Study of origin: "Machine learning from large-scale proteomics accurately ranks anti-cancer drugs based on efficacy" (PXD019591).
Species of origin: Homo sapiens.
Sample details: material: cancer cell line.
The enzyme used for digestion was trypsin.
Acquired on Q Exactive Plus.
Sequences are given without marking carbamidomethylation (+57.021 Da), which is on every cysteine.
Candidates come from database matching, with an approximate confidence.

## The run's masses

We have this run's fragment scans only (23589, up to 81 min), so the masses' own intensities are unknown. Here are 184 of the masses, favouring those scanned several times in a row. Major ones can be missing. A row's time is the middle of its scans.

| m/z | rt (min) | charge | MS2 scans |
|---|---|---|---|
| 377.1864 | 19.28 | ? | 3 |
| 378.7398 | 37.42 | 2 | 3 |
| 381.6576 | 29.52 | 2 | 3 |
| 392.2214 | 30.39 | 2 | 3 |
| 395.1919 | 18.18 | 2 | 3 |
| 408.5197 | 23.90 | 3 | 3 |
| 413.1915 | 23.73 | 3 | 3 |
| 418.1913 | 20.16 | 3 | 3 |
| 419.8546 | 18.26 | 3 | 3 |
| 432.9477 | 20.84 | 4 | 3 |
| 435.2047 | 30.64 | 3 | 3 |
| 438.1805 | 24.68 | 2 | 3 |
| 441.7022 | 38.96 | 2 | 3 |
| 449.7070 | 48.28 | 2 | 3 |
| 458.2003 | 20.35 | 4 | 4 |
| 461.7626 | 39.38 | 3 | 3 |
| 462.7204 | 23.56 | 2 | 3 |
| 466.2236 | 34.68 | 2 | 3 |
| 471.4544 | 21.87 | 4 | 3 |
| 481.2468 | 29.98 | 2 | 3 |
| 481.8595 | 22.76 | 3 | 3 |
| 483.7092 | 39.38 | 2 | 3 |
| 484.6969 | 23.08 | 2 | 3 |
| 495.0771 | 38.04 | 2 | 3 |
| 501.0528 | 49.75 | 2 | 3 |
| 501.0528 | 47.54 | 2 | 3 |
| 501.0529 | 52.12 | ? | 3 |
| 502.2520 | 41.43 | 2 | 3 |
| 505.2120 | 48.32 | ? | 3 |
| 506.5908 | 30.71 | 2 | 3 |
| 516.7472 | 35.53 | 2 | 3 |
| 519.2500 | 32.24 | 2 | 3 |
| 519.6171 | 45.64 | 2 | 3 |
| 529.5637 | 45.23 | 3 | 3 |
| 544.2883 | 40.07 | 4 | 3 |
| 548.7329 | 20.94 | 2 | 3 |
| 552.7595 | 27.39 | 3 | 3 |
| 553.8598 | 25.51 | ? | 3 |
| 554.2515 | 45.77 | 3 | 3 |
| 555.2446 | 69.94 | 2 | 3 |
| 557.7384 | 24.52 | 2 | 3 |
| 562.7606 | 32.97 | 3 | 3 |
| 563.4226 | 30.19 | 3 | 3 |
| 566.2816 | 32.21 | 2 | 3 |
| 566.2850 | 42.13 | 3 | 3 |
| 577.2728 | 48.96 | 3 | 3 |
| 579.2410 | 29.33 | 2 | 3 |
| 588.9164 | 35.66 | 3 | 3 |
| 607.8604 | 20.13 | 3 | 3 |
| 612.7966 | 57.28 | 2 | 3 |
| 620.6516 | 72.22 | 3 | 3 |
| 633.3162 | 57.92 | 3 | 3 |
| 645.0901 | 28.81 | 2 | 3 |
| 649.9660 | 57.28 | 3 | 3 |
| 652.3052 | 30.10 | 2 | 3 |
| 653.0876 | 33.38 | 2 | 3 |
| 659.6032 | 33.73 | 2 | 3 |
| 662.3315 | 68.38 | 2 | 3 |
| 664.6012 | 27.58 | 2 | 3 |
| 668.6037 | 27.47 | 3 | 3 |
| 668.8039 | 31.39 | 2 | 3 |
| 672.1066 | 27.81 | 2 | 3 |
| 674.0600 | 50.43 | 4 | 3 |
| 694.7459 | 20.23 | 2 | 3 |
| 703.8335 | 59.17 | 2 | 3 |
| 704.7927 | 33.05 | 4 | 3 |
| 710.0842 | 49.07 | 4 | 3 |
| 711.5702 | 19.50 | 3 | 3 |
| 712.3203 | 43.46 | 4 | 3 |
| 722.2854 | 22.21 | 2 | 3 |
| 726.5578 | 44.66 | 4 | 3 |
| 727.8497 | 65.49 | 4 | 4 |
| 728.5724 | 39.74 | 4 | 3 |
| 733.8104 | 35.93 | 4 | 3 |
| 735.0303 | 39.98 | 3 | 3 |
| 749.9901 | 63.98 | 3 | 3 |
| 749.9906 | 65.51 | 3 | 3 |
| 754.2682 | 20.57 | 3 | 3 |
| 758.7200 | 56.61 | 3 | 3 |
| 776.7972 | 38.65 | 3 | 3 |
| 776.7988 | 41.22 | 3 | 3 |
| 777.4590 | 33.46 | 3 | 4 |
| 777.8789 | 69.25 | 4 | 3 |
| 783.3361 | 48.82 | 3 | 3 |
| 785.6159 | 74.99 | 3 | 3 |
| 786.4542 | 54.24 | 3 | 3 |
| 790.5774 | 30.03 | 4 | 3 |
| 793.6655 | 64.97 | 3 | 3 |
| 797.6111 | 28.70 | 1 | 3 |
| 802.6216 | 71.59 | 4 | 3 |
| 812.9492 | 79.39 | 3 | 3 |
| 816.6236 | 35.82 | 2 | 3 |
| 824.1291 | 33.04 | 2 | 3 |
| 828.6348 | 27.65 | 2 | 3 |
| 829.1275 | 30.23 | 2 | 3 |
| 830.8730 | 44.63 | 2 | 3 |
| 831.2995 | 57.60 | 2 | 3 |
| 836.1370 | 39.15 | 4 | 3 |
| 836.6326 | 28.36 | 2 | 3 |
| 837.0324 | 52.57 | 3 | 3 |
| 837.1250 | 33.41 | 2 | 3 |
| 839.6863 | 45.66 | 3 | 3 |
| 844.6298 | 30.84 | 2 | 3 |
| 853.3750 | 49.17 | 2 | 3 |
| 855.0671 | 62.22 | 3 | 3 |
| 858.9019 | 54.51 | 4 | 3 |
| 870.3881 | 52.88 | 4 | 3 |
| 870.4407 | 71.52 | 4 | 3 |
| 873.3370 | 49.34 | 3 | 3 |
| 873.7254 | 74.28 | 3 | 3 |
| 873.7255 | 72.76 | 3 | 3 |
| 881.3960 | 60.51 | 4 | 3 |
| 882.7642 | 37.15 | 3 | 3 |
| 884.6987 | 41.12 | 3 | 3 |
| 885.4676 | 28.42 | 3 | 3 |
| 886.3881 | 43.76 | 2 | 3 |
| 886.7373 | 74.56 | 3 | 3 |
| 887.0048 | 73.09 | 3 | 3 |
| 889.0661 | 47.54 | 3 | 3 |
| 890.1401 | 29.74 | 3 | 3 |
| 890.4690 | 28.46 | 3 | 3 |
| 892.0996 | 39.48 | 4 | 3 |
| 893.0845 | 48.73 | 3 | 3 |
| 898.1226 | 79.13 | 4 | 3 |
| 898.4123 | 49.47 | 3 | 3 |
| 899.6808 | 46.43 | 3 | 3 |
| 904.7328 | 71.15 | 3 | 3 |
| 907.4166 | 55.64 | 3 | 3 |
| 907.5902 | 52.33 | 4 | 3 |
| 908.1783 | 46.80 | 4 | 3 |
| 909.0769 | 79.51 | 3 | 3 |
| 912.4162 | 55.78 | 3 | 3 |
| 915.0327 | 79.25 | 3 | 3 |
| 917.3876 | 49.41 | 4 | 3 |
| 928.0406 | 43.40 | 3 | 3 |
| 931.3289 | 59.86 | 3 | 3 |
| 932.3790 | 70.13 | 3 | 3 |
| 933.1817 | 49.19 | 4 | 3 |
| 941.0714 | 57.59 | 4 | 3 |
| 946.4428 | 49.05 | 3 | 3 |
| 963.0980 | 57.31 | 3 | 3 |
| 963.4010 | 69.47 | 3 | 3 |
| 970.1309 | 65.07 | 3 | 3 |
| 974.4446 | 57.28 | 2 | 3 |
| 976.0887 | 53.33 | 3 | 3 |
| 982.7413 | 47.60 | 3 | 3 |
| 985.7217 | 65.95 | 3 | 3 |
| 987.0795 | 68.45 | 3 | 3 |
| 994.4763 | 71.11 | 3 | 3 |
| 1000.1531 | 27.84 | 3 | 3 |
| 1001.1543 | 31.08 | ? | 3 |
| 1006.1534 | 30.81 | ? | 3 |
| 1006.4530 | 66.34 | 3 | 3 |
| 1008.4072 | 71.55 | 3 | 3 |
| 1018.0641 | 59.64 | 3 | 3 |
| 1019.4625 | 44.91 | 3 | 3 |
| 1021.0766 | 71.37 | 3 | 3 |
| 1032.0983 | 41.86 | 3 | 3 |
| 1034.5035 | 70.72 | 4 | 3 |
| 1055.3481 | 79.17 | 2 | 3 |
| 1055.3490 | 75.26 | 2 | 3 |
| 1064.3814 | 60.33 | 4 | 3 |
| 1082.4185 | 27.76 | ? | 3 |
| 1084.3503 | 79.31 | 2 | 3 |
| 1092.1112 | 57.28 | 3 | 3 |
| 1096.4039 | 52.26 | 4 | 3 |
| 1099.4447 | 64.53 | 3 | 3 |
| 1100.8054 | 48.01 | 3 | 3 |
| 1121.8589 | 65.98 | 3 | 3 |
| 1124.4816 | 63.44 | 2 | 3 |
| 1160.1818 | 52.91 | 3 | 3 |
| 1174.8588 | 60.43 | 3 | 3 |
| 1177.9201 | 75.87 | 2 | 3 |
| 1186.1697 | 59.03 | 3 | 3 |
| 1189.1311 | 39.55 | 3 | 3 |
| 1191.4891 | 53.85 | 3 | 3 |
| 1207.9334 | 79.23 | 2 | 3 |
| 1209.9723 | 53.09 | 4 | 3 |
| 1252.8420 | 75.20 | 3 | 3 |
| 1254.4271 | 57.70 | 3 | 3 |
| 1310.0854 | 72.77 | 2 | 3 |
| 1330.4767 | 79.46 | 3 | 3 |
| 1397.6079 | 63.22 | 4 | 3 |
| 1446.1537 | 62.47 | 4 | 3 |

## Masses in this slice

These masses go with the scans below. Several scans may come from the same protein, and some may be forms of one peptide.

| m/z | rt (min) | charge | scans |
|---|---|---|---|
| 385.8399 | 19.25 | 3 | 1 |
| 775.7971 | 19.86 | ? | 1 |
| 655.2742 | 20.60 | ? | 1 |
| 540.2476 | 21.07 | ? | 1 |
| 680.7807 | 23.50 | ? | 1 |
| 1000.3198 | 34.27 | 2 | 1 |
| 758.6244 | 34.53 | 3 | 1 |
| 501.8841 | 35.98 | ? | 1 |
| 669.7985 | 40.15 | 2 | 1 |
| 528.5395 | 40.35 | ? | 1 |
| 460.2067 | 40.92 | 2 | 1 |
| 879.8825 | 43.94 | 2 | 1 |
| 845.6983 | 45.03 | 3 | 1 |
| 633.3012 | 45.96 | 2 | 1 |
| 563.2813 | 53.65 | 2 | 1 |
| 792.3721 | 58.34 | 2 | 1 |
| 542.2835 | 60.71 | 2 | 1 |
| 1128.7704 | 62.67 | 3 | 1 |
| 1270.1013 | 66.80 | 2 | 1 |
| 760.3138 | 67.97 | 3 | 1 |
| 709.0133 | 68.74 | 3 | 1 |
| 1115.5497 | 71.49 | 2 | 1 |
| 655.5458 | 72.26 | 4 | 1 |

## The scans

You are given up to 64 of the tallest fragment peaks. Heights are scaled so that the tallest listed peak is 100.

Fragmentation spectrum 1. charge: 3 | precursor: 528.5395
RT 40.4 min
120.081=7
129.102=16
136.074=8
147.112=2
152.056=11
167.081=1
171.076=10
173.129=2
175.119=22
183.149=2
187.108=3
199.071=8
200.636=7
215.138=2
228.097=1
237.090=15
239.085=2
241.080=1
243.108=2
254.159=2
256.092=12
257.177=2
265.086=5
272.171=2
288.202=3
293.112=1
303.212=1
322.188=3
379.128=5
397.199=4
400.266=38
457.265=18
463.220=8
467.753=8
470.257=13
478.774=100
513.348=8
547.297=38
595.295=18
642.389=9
Best hit: S[Phospho]EGS[Phospho]EYEEIPKR
ID confidence: 0.50
Alternative assignments: S[Phospho]EGS[Phospho]EYEELPKR (0.50)
Source protein: Protein PRRC2A (PRRC2A, P48634) (or a close relative)
Assigned peaks, taking the likeliest candidate:
y1 175.119
y2 303.212
y3 400.266
y3^2 200.636
y4 513.348
y4^2 257.177
y5 642.389
y7^2 467.753
y10-H3PO4^2 595.295
b2-H3PO4 199.071
b3-H3PO4 256.092
imm. Y 136.074

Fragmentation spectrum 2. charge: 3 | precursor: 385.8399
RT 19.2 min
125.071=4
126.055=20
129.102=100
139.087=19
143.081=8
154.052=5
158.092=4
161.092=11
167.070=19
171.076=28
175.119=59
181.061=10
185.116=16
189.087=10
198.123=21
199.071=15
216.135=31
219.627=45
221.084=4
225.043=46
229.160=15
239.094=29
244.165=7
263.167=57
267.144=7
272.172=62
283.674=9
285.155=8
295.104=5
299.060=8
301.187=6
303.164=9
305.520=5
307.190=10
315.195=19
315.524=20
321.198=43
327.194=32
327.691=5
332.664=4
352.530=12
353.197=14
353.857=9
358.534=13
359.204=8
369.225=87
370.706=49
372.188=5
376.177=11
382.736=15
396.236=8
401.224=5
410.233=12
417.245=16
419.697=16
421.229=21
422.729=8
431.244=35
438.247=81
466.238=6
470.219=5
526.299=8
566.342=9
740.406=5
Best hit: ESTSSKS[Phospho]PPR
ID confidence: 0.99
Alternative assignments: none
Source protein: General transcription factor II-I (GTF2I, P78347)
Assigned peaks:
y1 175.119
y2 272.172
y3 369.225
y3^2 185.116
y5^2 332.664
y6^2 376.177
y7^2 419.697
y8^2 470.219
y1-NH3 158.092
y4-H3PO4 438.247
y4-H3PO4^2 219.627
y5-H3PO4 566.342
y5-H3PO4^2 283.674
y6-H3PO4^2 327.194
y7-H3PO4 740.406
y7-H3PO4^2 370.706
y8-H3PO4^2 421.229
b2-H2O 199.071
a2 189.087
int SK-H2O 198.123
int SK 216.135
int SSK-H2O 285.155
int SSK 303.164

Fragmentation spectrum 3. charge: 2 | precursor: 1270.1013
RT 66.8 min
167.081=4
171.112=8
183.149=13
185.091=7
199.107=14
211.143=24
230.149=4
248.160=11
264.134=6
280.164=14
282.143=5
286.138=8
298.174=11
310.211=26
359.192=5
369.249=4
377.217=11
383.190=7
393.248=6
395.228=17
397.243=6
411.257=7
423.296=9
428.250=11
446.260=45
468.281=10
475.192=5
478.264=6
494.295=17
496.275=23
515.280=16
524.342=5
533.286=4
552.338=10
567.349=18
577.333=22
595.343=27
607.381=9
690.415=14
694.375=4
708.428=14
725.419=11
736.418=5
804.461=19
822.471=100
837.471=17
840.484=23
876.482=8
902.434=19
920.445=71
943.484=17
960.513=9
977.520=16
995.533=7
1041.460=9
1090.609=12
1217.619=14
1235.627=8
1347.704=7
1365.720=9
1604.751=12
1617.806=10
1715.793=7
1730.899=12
Best hit: TPSPLVLEGTIEQSS[Phospho]PPLS[Phospho]PTTK
ID confidence: 0.95
Alternative assignments: TPSPLVLEGTIEQS[Phospho]SPPLS[Phospho]PTTK (0.05)
Source protein: Lymphocyte-specific protein 1 (LSP1, P33241)
Assigned peaks, taking the likeliest candidate:
y2 248.160
y4 446.260
y8 920.445
b2 199.107
b3 286.138
b4 383.190
b5 496.275
b6 595.343
b7 708.428
b8 837.471
b10 995.533
b13 1365.720
y2-H2O 230.149
y4-H2O 428.250
y5-H3PO4 515.280
y7-H3PO4 725.419
y8-H3PO4 822.471
y8-H2O 902.434
y15-H3PO4 1604.751
b5-H2O 478.264
b6-H2O 577.333
b7-H2O 690.415
b9-H2O 876.482
b10-H2O 977.520
b11-H2O 1090.609
b13-H2O 1347.704
a2 171.112
a5 468.281
a6 567.349
int PS-H2O 167.081
int PL-CO 183.149
int PS 185.091
int PL 211.143
int PSP-H2O 264.134
int SPL-H2O 280.164
int PSP 282.143
int SPL 298.174
int PLV 310.211
int PSPL 395.228
int SPLV 397.243
int PLVL 423.296
int S[Phospho]PPL 475.192
int PSPLV 494.295
int PLVLE 552.338
int PSPLVL 607.381

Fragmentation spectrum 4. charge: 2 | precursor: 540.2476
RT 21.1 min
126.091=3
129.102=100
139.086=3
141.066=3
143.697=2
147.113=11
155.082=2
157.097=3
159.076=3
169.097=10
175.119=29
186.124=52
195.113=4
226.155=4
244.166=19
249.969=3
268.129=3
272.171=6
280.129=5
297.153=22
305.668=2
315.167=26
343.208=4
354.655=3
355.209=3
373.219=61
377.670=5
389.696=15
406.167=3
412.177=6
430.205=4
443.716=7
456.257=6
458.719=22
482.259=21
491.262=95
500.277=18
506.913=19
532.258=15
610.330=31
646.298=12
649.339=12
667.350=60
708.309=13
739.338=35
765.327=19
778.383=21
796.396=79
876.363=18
Best hit: GKEGPGT[Phospho]PTR
ID confidence: 0.98
Alternative assignments: none
Source protein: Zinc finger and BTB domain-containing protein 16 (ZBTB16, Q05516)
Assigned peaks:
y1 175.119
y3 373.219
y6 708.309
y6^2 354.655
y7 765.327
b2 186.124
b3 315.167
y3-H2O 355.209
y4-H3PO4 456.257
y6-H3PO4 610.330
y6-H3PO4^2 305.668
y7-H3PO4 667.350
y8-H3PO4 796.396
y8-H2O 876.363
b2-NH3 169.097
b3-H2O 297.153
precursor-H3PO4^2 491.262
int GP 155.082

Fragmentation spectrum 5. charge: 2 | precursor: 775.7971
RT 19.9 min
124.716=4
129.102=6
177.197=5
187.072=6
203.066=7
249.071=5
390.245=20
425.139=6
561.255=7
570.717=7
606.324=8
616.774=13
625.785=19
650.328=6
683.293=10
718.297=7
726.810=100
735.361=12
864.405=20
Best hit: SDES[Phospho]STEETDKSR
ID confidence: 0.60
Alternative assignments: SDESS[Phospho]TEETDKSR (0.30); SDESST[Phospho]EETDKSR (0.10)
Source protein: THO complex subunit 2 (THOC2, Q8NI27)
Assigned peaks, taking the likeliest candidate:
y3 390.245
y5 606.324
y6 735.361
y7 864.405
b2 203.066
y10-H3PO4^2 561.255
y11-H3PO4^2 625.785
y12-H3PO4^2 683.293
precursor-H3PO4^2 726.810

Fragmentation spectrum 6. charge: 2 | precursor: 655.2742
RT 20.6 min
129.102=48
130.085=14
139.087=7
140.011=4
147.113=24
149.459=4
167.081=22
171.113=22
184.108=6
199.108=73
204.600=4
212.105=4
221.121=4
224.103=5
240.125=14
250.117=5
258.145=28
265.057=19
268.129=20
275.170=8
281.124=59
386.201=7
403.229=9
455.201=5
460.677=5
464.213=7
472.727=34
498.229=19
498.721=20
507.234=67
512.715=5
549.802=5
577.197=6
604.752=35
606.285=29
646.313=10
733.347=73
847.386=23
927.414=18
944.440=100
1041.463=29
Best hit: TPS[Phospho]PNSNEQQK
ID confidence: 0.99
Alternative assignments: none
Source protein: Differentially expressed in FDCP 6 homolog (DEF6, Q9H4E7)
Assigned peaks:
y1 147.113
y2 275.170
y3 403.229
y5 646.313
y6 733.347
y7 847.386
y8 944.440
y8^2 472.727
y10^2 604.752
b2 199.108
b5 577.197
y1-H2O 129.102
y1-NH3 130.085
y2-NH3 258.145
y3-NH3 386.201
y8-NH3 927.414
y8-NH3^2 464.213
y9-H3PO4^2 507.234
b3-H3PO4 268.129
a2 171.113
precursor-H3PO4^2 606.285
int PS[Phospho] 265.057

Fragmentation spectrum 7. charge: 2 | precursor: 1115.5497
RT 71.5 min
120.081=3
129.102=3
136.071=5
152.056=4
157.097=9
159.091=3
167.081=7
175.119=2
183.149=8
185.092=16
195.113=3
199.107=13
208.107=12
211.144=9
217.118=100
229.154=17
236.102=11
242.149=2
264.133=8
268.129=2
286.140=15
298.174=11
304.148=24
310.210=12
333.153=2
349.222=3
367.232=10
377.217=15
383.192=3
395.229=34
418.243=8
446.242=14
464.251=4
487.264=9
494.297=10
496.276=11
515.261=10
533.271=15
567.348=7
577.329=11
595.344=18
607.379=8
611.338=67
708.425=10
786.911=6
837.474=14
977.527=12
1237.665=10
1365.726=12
Against scan 3, this peptide measures about 309.10 Da lighter. Recurring here: that scan's b2, b3, b4, b5, b6, b7, b8 and b13. Moved by the same mass: scan 3's y8 to 611.338 (y6 here).
Best hit: TPSPLVLEGTIEQSS[Phospho]PPLSPT
ID confidence: 0.85
Alternative assignments: TPSPLVLEGTIEQS[Phospho]SPPLSPT (0.10)
Source protein: Lymphocyte-specific protein 1 (LSP1, P33241)
Assigned peaks, taking the likeliest candidate:
y2 217.118
y3 304.148
y6 611.338
b2 199.107
b3 286.140
b4 383.192
b5 496.276
b6 595.344
b7 708.425
b8 837.474
b12 1237.665
b13 1365.726
b3-H2O 268.129
b6-H2O 577.329
b10-H2O 977.527
a6 567.348
int PS-CO 157.097
int PS-H2O 167.081
int PL-CO 183.149
int PS 185.092
int PP 195.113
int PL 211.144
int SPL 298.174
int PLV 310.210
int PSPL 395.229
int PSPLV 494.297
int PSPLVL 607.379

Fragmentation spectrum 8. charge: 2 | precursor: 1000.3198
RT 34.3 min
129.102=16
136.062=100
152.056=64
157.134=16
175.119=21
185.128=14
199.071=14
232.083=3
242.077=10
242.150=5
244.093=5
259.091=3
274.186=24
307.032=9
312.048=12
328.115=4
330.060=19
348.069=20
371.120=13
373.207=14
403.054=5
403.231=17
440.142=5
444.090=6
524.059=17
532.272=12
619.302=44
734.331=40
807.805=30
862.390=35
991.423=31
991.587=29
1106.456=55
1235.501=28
Best hit: GDS[Phospho]ES[Phospho]EEDEQDSEEVR
ID confidence: 0.99
Alternative assignments: none
Source protein: Splicing factor C9orf78 (C9orf78, Q9NZ63)
Assigned peaks:
y1 175.119
y2 274.186
y3 403.231
y4 532.272
y5 619.302
y6 734.331
y7 862.390
y8 991.423
y9 1106.456
y10 1235.501
b3-H3PO4 242.077
b4-H3PO4 371.120
int QD 244.093
int EE 259.091

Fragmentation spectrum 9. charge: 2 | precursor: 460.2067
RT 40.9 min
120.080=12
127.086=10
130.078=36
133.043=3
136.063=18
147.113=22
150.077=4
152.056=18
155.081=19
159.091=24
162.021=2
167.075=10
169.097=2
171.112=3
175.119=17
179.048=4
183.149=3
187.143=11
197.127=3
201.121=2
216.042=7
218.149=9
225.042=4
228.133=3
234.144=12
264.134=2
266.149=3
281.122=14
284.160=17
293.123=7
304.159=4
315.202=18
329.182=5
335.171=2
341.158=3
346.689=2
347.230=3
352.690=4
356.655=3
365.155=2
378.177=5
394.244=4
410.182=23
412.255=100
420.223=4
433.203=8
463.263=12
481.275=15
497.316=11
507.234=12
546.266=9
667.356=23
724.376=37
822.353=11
Best hit: PGWS[Phospho]PPAK
ID confidence: 0.99
Alternative assignments: none
Source protein: Protein PRRC2A (PRRC2A, P48634)
Assigned peaks:
y1 147.113
y2 218.149
y3 315.202
y4 412.255
y7 822.353
b2 155.081
b3 341.158
y2-NH3 201.121
y4-H2O 394.244
y5-H3PO4 481.275
y5-H2O^2 281.122
y6-H3PO4 667.356
y7-H3PO4 724.376
b4-H3PO4 410.182
b5-H3PO4 507.234
a2 127.086
int PA 169.097
int PPA 266.149
imm. W 159.091

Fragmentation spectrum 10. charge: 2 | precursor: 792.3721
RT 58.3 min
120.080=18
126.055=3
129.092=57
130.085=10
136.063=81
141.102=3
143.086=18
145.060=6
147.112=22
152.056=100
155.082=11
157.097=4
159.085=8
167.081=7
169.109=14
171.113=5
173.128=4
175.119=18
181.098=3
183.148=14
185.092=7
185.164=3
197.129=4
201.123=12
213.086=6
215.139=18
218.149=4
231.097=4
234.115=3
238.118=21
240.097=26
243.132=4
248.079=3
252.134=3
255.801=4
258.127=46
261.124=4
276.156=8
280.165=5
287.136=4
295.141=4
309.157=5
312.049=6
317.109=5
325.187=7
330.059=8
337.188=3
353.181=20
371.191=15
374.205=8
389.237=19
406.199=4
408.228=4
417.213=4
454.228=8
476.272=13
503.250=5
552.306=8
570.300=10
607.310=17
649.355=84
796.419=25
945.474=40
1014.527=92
Best hit: EQLTPS[Phospho]QIMSLEK
ID confidence: 0.55
Alternative assignments: EQLT[Phospho]PSQIMSLEK (0.45)
Source protein: Transcription factor A, mitochondrial (TFAM, Q00059)
Assigned peaks, taking the likeliest candidate:
y1 147.112
y2 276.156
y3 389.237
y4 476.272
y5 607.310
b3 371.191
y1-NH3 130.085
y9-H3PO4 1014.527
b2-H2O 240.097
b3-H2O 353.181
b4-H2O 454.228

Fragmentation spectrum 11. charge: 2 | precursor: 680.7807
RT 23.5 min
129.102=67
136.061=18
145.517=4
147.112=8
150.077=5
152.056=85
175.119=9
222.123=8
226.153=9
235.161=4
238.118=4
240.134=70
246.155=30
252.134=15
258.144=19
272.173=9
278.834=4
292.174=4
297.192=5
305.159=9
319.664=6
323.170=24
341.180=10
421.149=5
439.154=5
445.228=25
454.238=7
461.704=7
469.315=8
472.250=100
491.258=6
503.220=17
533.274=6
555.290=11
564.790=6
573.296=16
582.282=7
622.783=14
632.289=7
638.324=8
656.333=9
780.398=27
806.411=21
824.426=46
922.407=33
Best hit: EKT[Phospho]PATT[Phospho]PEAR
ID confidence: 0.55
Alternative assignments: EKT[Phospho]PAT[Phospho]TPEAR (0.45)
Source protein: THO complex subunit 2 (THOC2, Q8NI27)
Assigned peaks, taking the likeliest candidate:
y1 175.119
y2 246.155
y4 472.250
y8 922.407
y8^2 461.704
b2 258.144
b3 439.154
y4-H2O 454.238
y5-H3PO4 555.290
y6-H3PO4 656.333
y8-H3PO4 824.426
y9-H3PO4^2 503.220
b2-H2O 240.134
b3-H3PO4 341.180
b3-H2O 421.149

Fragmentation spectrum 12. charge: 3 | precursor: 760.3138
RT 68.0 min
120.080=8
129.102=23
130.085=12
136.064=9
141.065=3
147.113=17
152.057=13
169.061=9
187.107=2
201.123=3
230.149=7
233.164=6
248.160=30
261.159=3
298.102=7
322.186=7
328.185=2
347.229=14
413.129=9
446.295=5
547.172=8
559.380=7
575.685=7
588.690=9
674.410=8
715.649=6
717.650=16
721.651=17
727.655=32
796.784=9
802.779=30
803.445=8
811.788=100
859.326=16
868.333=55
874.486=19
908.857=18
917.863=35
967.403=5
Best hit: S[Phospho]GEDEQQEQT[Phospho]IAEDLVVTK
ID confidence: 0.90
Alternative assignments: none
Source protein: Proliferation-associated protein 2G4 (PA2G4, Q9UQ80)
Assigned peaks:
y1 147.113
y2 248.160
y3 347.229
y4 446.295
y5 559.380
y6 674.410
y7 803.445
y8 874.486
y1-H2O 129.102
y1-NH3 130.085
y2-H2O 230.149
precursor-H3PO4^3 727.655
int DLV 328.185

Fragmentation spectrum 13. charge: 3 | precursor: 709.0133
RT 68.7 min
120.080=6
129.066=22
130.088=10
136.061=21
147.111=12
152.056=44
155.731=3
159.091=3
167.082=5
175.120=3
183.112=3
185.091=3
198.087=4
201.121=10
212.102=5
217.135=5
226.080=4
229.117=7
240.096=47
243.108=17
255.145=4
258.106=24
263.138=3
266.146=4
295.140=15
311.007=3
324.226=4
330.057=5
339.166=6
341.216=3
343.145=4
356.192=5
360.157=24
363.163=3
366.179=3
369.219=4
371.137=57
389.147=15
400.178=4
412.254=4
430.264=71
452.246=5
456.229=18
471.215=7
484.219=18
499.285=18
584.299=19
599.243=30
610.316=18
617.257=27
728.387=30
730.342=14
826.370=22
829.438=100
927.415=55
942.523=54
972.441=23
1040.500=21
Best hit: EQMIDLQNLLTTQS[Phospho]PSVK
ID confidence: 0.99
Alternative assignments: none
Source protein: U3 small nucleolar RNA-associated protein 14 homolog A (UTP14A, Q9BVJ6)
Assigned peaks:
y1 147.111
y4 430.264
y6^2 363.163
y7 826.370
y8 927.415
y9 1040.500
b2 258.106
b3 389.147
b5 617.257
b6 730.342
b8 972.441
y1-NH3 130.088
y4-H2O 412.254
y5-H3PO4 499.285
y7-H3PO4 728.387
y8-H3PO4 829.438
y9-H3PO4 942.523
b2-H2O 240.096
b3-H2O 371.137
b4-H2O 484.219
b5-H2O 599.243
int PS-H2O 167.082
int PS 185.091
int ID-CO 201.121
int ID 229.117
int QN 243.108
int NLL 341.216
int LQN 356.192
int MID 360.157
int DLQN 471.215

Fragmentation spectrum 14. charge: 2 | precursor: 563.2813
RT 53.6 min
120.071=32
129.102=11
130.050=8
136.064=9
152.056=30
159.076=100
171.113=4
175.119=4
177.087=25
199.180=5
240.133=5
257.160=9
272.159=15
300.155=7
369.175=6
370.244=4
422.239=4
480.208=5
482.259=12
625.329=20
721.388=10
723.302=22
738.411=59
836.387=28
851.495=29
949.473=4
Best hit: KQS[Phospho]LGELIGT
ID confidence: 0.90
Alternative assignments: none
Source protein: Triosephosphate isomerase (TPI1, P60174)
Assigned peaks:
y2 177.087
b2 257.160
b6 723.302
b7 836.387
b8 949.473
y2-H2O 159.076
y3-H2O 272.159
b2-NH3 240.133
b6-H3PO4 625.329
b7-H3PO4 738.411
b8-H3PO4 851.495
int LG 171.113
int LGE 300.155

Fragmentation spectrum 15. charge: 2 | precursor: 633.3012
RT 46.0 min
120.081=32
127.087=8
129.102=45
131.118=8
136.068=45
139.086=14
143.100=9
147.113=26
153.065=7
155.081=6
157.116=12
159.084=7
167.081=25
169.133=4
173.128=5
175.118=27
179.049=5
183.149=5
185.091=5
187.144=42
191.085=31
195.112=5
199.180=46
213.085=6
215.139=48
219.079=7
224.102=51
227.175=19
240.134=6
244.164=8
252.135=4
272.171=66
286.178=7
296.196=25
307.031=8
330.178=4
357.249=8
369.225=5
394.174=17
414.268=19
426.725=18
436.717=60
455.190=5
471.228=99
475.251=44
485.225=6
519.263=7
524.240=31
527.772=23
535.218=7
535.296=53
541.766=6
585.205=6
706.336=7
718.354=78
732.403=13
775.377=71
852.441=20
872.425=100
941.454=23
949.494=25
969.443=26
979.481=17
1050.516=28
Best hit: ILS[Phospho]PGGSCGPIK
ID confidence: 0.99
Alternative assignments: none
Source protein: General transcription factor II-I (GTF2I, P78347)
Assigned peaks:
y1 147.113
y3 357.249
y4 414.268
y7 718.354
y8 775.377
y9 872.425
y9^2 436.717
b2 227.175
b3 394.174
y1-H2O 129.102
y10-H3PO4 941.454
y10-H3PO4^2 471.228
y11-H3PO4^2 527.772
b3-H3PO4 296.196
a2 199.180
int PG-CO 127.087
int PG 155.081

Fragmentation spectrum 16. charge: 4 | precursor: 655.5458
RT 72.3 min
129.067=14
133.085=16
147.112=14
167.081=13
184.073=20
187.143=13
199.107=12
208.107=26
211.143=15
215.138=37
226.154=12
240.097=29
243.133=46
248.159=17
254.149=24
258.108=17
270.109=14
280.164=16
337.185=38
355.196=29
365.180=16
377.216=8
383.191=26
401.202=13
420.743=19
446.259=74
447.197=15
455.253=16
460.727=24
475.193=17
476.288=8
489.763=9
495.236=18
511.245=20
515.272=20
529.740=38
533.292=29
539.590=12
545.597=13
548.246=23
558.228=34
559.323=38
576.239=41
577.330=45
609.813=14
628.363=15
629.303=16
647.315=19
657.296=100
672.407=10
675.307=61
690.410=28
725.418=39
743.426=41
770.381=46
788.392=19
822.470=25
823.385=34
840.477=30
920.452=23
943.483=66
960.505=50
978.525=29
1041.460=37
Best hit: TPS[Phospho]PLVLEGTIEQSS[Phospho]PPLS[Phospho]PTTK
ID confidence: 0.30
Alternative assignments: TPS[Phospho]PLVLEGTIEQS[Phospho]S[Phospho]PPLSPTTK (0.30); TPS[Phospho]PLVLEGTIEQS[Phospho]SPPLS[Phospho]PTTK (0.15); TPS[Phospho]PLVLEGT[Phospho]IEQSS[Phospho]PPLSPTTK (0.05); anything else (0.20)
Source protein: Lymphocyte-specific protein 1 (LSP1, P33241)
Assigned peaks, taking the likeliest candidate:
y1 147.112
y2 248.159
y4 446.259
y7 823.385
y8 920.452
y8^2 460.727
b2 199.107
b5 576.239
b6 675.307
b7 788.392
y6-H3PO4 628.363
y7-H3PO4 725.418
y8-H3PO4 822.470
y9-H3PO4^2 495.236
b4-H3PO4 365.180
b5-H2O 558.228
b6-H3PO4 577.330
b6-H2O 657.296
b7-H3PO4 690.410
b7-H2O 770.381
a5 548.246
a6 647.315
int TI-CO 187.143
int PL 211.143
int TI 215.138
int EQ-H2O 240.097
int LE 243.133
int EQ 258.108
int LEGT 401.202
int PS[Phospho]PL 475.193

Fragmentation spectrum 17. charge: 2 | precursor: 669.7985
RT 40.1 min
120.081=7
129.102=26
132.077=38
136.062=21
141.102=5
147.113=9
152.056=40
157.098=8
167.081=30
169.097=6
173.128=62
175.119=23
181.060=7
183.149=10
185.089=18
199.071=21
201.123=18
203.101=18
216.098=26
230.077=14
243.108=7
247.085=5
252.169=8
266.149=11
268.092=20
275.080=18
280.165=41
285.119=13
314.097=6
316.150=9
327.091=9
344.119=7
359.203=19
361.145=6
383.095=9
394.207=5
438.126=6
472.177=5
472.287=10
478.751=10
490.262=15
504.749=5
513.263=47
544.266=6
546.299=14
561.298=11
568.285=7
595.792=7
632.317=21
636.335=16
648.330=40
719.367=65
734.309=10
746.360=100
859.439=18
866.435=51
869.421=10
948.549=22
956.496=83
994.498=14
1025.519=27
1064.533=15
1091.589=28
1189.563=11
Best hit: SQS[Phospho]PINCIRPS
ID confidence: 0.99
Alternative assignments: none
Source protein: PPP2R1A-PPP2R2A-interacting phosphatase regulator 1 (PABIR1, Q96E09)
Assigned peaks:
y2 203.101
y3 359.203
y4 472.287
y5 632.317
y6 746.360
y7 859.439
y8 956.496
y8^2 478.751
b2 216.098
b3 383.095
y2-H2O 185.089
y9-H3PO4 1025.519
y9-H3PO4^2 513.263
b2-NH3 199.071
b3-H3PO4 285.119
b10-H3PO4^2 568.285
int NCIR 544.266

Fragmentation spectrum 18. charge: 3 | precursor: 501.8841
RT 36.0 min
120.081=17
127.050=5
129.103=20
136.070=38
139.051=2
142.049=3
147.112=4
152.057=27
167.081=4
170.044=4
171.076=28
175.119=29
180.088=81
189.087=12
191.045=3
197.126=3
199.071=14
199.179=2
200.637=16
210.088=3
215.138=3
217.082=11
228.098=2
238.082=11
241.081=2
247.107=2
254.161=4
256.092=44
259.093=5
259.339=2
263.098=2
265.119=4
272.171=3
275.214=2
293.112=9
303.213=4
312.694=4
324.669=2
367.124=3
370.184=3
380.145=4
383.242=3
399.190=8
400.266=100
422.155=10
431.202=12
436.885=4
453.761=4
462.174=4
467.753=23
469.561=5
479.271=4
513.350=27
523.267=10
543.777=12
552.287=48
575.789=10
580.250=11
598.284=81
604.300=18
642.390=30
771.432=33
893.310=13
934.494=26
Best hit: S[Phospho]EGSEYEEIPKR
ID confidence: 0.50
Alternative assignments: S[Phospho]EGSEYEELPKR (0.50)
Source protein: Protein PRRC2A (PRRC2A, P48634) (or a close relative)
Assigned peaks, taking the likeliest candidate:
y1 175.119
y2 303.213
y3 400.266
y3^2 200.637
y4 513.350
y5 642.390
y6 771.432
y7 934.494
y7^2 467.753
y9^2 575.789
y10^2 604.300
y3-NH3 383.242
y5-H2O^2 312.694
y8-H2O^2 523.267
b2-H3PO4 199.071
b3-H3PO4 256.092
b8-H3PO4 893.310
int SE-CO 189.087
int SE 217.082
int EE-H2O 241.081
int EE 259.093
int EY-CO 265.119
int EY 293.112
int SEY 380.145
int EYE 422.155

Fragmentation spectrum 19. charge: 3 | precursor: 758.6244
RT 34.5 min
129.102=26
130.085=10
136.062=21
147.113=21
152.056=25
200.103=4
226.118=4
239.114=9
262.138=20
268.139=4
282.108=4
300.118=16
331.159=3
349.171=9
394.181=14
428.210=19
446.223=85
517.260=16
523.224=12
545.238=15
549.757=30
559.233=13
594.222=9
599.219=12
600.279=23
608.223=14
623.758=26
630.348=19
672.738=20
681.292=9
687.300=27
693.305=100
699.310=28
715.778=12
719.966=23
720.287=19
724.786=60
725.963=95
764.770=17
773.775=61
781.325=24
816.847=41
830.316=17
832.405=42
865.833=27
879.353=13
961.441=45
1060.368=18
Best hit: [Gln->pyro-Glu]-QRGS[Phospho]ETGS[Phospho]ETHESDLAPSDK
ID confidence: 0.90
Alternative assignments: [Gln->pyro-Glu]-QRGS[Phospho]ETGSET[Phospho]HESDLAPSDK (0.05)
Source protein: Protein PRRC2A (PRRC2A, P48634)
Assigned peaks, taking the likeliest candidate:
y1 147.113
y2 262.138
y3 349.171
y4 446.223
y5 517.260
y6 630.348
y8 832.405
y9 961.441
y10^2 549.757
y11^2 600.279
b2 268.139
y1-H2O 129.102
y1-NH3 130.085
y3-H2O 331.159
y4-H2O 428.210
y13-H3PO4^2 699.310
b4-H3PO4 394.181
b5-H3PO4 523.224
b7-H3PO4 681.292
b11-H3PO4^2 608.223
b12-H3PO4^2 672.738
b14-H3PO4^2 773.775
b15-H3PO4^2 830.316
b16-H3PO4^2 865.833
precursor-H3PO4^3 725.963
int TH 239.114
int PSD-H2O 282.108
int PSD 300.118

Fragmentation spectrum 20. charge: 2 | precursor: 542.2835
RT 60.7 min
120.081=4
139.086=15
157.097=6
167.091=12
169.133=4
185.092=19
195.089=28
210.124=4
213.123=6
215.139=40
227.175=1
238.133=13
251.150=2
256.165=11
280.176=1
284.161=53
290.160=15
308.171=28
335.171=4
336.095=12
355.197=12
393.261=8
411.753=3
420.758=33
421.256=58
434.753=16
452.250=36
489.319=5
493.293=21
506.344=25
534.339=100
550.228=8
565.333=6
Best hit: HGLLLPAS[Phospho]PV
ID confidence: 0.99
Alternative assignments: none
Source protein: PPP2R1A-PPP2R2A-interacting phosphatase regulator 1 (PABIR1, Q96E09)
Assigned peaks:
y2 215.139
y5 550.228
b2 195.089
b3 308.171
b4 421.256
b5 534.339
y3-H3PO4 284.161
y4-H3PO4 355.197
y5-H3PO4 452.250
y6-H3PO4 565.333
b3-H2O 290.160
b9-H3PO4^2 434.753
a2 167.091
a3 280.176
a4 393.261
a5 506.344
precursor-H3PO4^2 493.293
int LL 227.175
int PAS[Phospho] 336.095

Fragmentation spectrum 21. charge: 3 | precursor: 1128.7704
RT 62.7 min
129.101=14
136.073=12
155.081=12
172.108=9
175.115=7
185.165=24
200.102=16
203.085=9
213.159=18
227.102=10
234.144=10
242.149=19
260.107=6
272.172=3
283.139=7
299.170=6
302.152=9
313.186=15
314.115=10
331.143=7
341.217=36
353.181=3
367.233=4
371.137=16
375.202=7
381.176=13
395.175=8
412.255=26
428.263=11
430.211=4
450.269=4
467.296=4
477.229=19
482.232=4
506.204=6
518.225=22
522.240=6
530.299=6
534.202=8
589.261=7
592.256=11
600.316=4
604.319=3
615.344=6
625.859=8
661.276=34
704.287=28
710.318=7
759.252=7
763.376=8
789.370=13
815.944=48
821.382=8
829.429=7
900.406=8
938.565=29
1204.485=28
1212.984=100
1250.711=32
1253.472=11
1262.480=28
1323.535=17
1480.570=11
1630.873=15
Best hit: VLQAMGYPTGFDADIECMS[Phospho]SDEKS[Phospho]DNESK
ID confidence: 0.40
Alternative assignments: VLQAMGYPTGFDADIECMSS[Phospho]DEKS[Phospho]DNESK (0.40); VLQAMGYPT[Phospho]GFDADIECMSSDEKS[Phospho]DNESK (0.10)
Source protein: Spermatid perinuclear RNA-binding protein (STRBP, Q96SI9)
Assigned peaks, taking the likeliest candidate:
y2 234.144
y4 477.229
y5 592.256
y6 759.252
b2 213.159
b3 341.217
b4 412.255
b6 600.316
b7 763.376
y1-H2O 129.101
y6-H3PO4 661.276
y6-H3PO4^2 331.143
y7-H3PO4 789.370
y22-H3PO4^2 1262.480
a2 185.165
int AMG 260.107
int LQA 313.186
int PTGFD 518.225
int IECM 534.202
int PTGFDA 589.261
imm. Y 136.073

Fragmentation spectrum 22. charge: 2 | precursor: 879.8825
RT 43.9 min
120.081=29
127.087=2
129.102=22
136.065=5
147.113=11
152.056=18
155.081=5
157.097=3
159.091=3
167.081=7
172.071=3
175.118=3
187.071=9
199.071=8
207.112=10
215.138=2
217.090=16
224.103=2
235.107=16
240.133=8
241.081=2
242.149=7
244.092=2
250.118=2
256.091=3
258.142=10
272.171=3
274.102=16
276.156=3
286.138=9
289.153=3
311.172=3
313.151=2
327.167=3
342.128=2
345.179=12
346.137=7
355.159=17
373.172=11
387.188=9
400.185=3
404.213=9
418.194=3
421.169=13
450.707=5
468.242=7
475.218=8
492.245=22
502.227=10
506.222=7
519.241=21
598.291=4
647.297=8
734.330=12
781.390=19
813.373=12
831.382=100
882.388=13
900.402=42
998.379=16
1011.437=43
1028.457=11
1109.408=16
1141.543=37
Best hit: FSEGVLQS[Phospho]PSQDQEK
ID confidence: 0.99
Alternative assignments: none
Source protein: 182 kDa tankyrase-1-binding protein (TNKS1BP1, Q9C0C2)
Assigned peaks:
y1 147.113
y2 276.156
y3 404.213
y4 519.241
y5 647.297
y6 734.330
y7 831.382
y8 998.379
b2 235.107
b4 421.169
y1-H2O 129.102
y2-H2O 258.142
y3-NH3 387.188
y7-H2O 813.373
y8-H3PO4 900.402
y8-H3PO4^2 450.707
y9-H3PO4 1028.457
y9-NH3 1109.408
y10-H3PO4 1141.543
b3-H2O 346.137
b5-H2O 502.227
a2 207.112
int GV 157.097
int EG 187.071
int LQ 242.149
int QD 244.092
int SEG-H2O 256.091
int SEG 274.102
int EGV 286.138
int PSQ 313.151
int SEGV 373.172
imm. F 120.081

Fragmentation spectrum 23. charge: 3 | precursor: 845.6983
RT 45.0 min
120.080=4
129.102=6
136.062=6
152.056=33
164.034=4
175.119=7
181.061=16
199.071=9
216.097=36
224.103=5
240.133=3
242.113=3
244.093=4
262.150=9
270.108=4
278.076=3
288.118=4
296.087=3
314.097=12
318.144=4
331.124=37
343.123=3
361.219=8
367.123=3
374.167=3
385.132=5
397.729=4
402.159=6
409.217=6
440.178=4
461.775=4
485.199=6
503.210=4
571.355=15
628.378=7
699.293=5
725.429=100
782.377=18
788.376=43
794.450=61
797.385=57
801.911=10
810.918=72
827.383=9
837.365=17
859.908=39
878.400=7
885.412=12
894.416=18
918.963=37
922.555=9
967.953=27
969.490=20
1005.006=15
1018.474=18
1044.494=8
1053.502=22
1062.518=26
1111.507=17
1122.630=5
Best hit: SQDATFS[Phospho]PGSEQAEKS[Phospho]PGPIVSR
ID confidence: 0.99
Alternative assignments: none
Source protein: Zinc finger C3HC-type protein 1 (ZC3HC1, Q86WB0)
Assigned peaks:
y1 175.119
y2 262.150
y3 361.219
y5 571.355
y6 628.378
y7 725.429
y16^2 859.908
b2 216.097
b3 331.124
b4 402.159
b5 503.210
y8-H3PO4 794.450
y8-H3PO4^2 397.729
y9-H3PO4^2 461.775
y11-H3PO4 1122.630
y16-H3PO4^2 810.918
y17-H3PO4^2 894.416
y18-H3PO4^2 967.953
y19-H3PO4^2 1018.474
y21-H3PO4^2 1111.507
b2-NH3 199.071
b3-NH3 314.097
b4-NH3 385.132
b5-H2O 485.199
a4 374.167
int PGS-H2O 224.103
int PGS 242.113
int QD 244.093
int DAT-H2O 270.108
int DAT 288.118
imm. F 120.080

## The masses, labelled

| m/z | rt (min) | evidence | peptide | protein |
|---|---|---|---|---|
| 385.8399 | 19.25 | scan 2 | ESTSSKS[Phospho]PPR | GTF2I |
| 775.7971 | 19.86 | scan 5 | SDES[Phospho]STEETDKSR (site uncertain) | THOC2 |
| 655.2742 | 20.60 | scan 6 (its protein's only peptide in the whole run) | TPS[Phospho]PNSNEQQK | DEF6 (rests on one peptide) |
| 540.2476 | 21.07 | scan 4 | GKEGPGT[Phospho]PTR | ZBTB16 |
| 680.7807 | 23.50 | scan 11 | EKT[Phospho]PATT[Phospho]PEAR (site uncertain) | THOC2 |
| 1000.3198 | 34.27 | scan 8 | GDS[Phospho]ES[Phospho]EEDEQDSEEVR | C9orf78 |
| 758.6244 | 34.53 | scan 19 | [Gln->pyro-Glu]-QRGS[Phospho]ETGS[Phospho]ETHESDLAPSDK (site uncertain) | PRRC2A |
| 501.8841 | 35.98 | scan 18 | S[Phospho]EGSEYEEIPKR (I or L uncertain) | PRRC2A (or a close relative) |
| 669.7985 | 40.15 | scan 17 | SQS[Phospho]PINCIRPS | PABIR1 |
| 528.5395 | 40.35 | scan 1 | S[Phospho]EGS[Phospho]EYEEIPKR (I or L uncertain) | PRRC2A (or a close relative) |
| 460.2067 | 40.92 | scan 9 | PGWS[Phospho]PPAK | PRRC2A |
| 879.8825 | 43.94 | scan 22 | FSEGVLQS[Phospho]PSQDQEK | TNKS1BP1 |
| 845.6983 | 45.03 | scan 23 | SQDATFS[Phospho]PGSEQAEKS[Phospho]PGPIVSR | ZC3HC1 |
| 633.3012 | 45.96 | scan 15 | ILS[Phospho]PGGSCGPIK | GTF2I |
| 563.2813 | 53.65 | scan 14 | KQS[Phospho]LGELIGT | TPI1 |
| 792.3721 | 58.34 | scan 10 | EQLTPS[Phospho]QIMSLEK (site uncertain) | TFAM |
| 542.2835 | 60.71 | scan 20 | HGLLLPAS[Phospho]PV | PABIR1 |
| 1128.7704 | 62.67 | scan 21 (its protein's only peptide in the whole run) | VLQAMGYPTGFDADIECMS[Phospho]SDEKS[Phospho]DNESK (site uncertain) | STRBP (rests on one peptide) |
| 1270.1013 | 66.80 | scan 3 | TPSPLVLEGTIEQSS[Phospho]PPLS[Phospho]PTTK (site uncertain) | LSP1 |
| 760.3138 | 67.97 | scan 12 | S[Phospho]GEDEQQEQT[Phospho]IAEDLVVTK | PA2G4 |
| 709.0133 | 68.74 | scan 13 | EQMIDLQNLLTTQS[Phospho]PSVK | UTP14A |
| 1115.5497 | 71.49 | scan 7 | TPSPLVLEGTIEQSS[Phospho]PPLSPT (site uncertain) | LSP1 |
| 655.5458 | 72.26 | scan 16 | TPS[Phospho]PLVLEGTIEQSS[Phospho]PPLS[Phospho]PTTK (site uncertain) | LSP1 |

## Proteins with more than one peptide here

- Scans 1, 9, 18 and 19: 3 peptides of Protein PRRC2A (PRRC2A, P48634). These scans cover residues 1089-1100, 1103-1122 and 1183-1190 of its 2157 residues. 1 of the peptides could also come from a close relative.
- Scans 2 and 15: 2 peptides of General transcription factor II-I (GTF2I, P78347). These scans cover residues 208-219 and 817-826 of its 998 residues.
- Scans 3, 7 and 16: 2 peptides of Lymphocyte-specific protein 1 (LSP1, P33241). These scans cover residues 175-197 of its 339 residues.
- Scans 5 and 11: 2 peptides of THO complex subunit 2 (THOC2, Q8NI27). These scans cover residues 1219-1231 and 1283-1293 of its 1593 residues.
- Scans 17 and 20: 2 peptides of PPP2R1A-PPP2R2A-interacting phosphatase regulator 1 (PABIR1, Q96E09). These scans cover residues 69-78 and 187-197 of its 287 residues.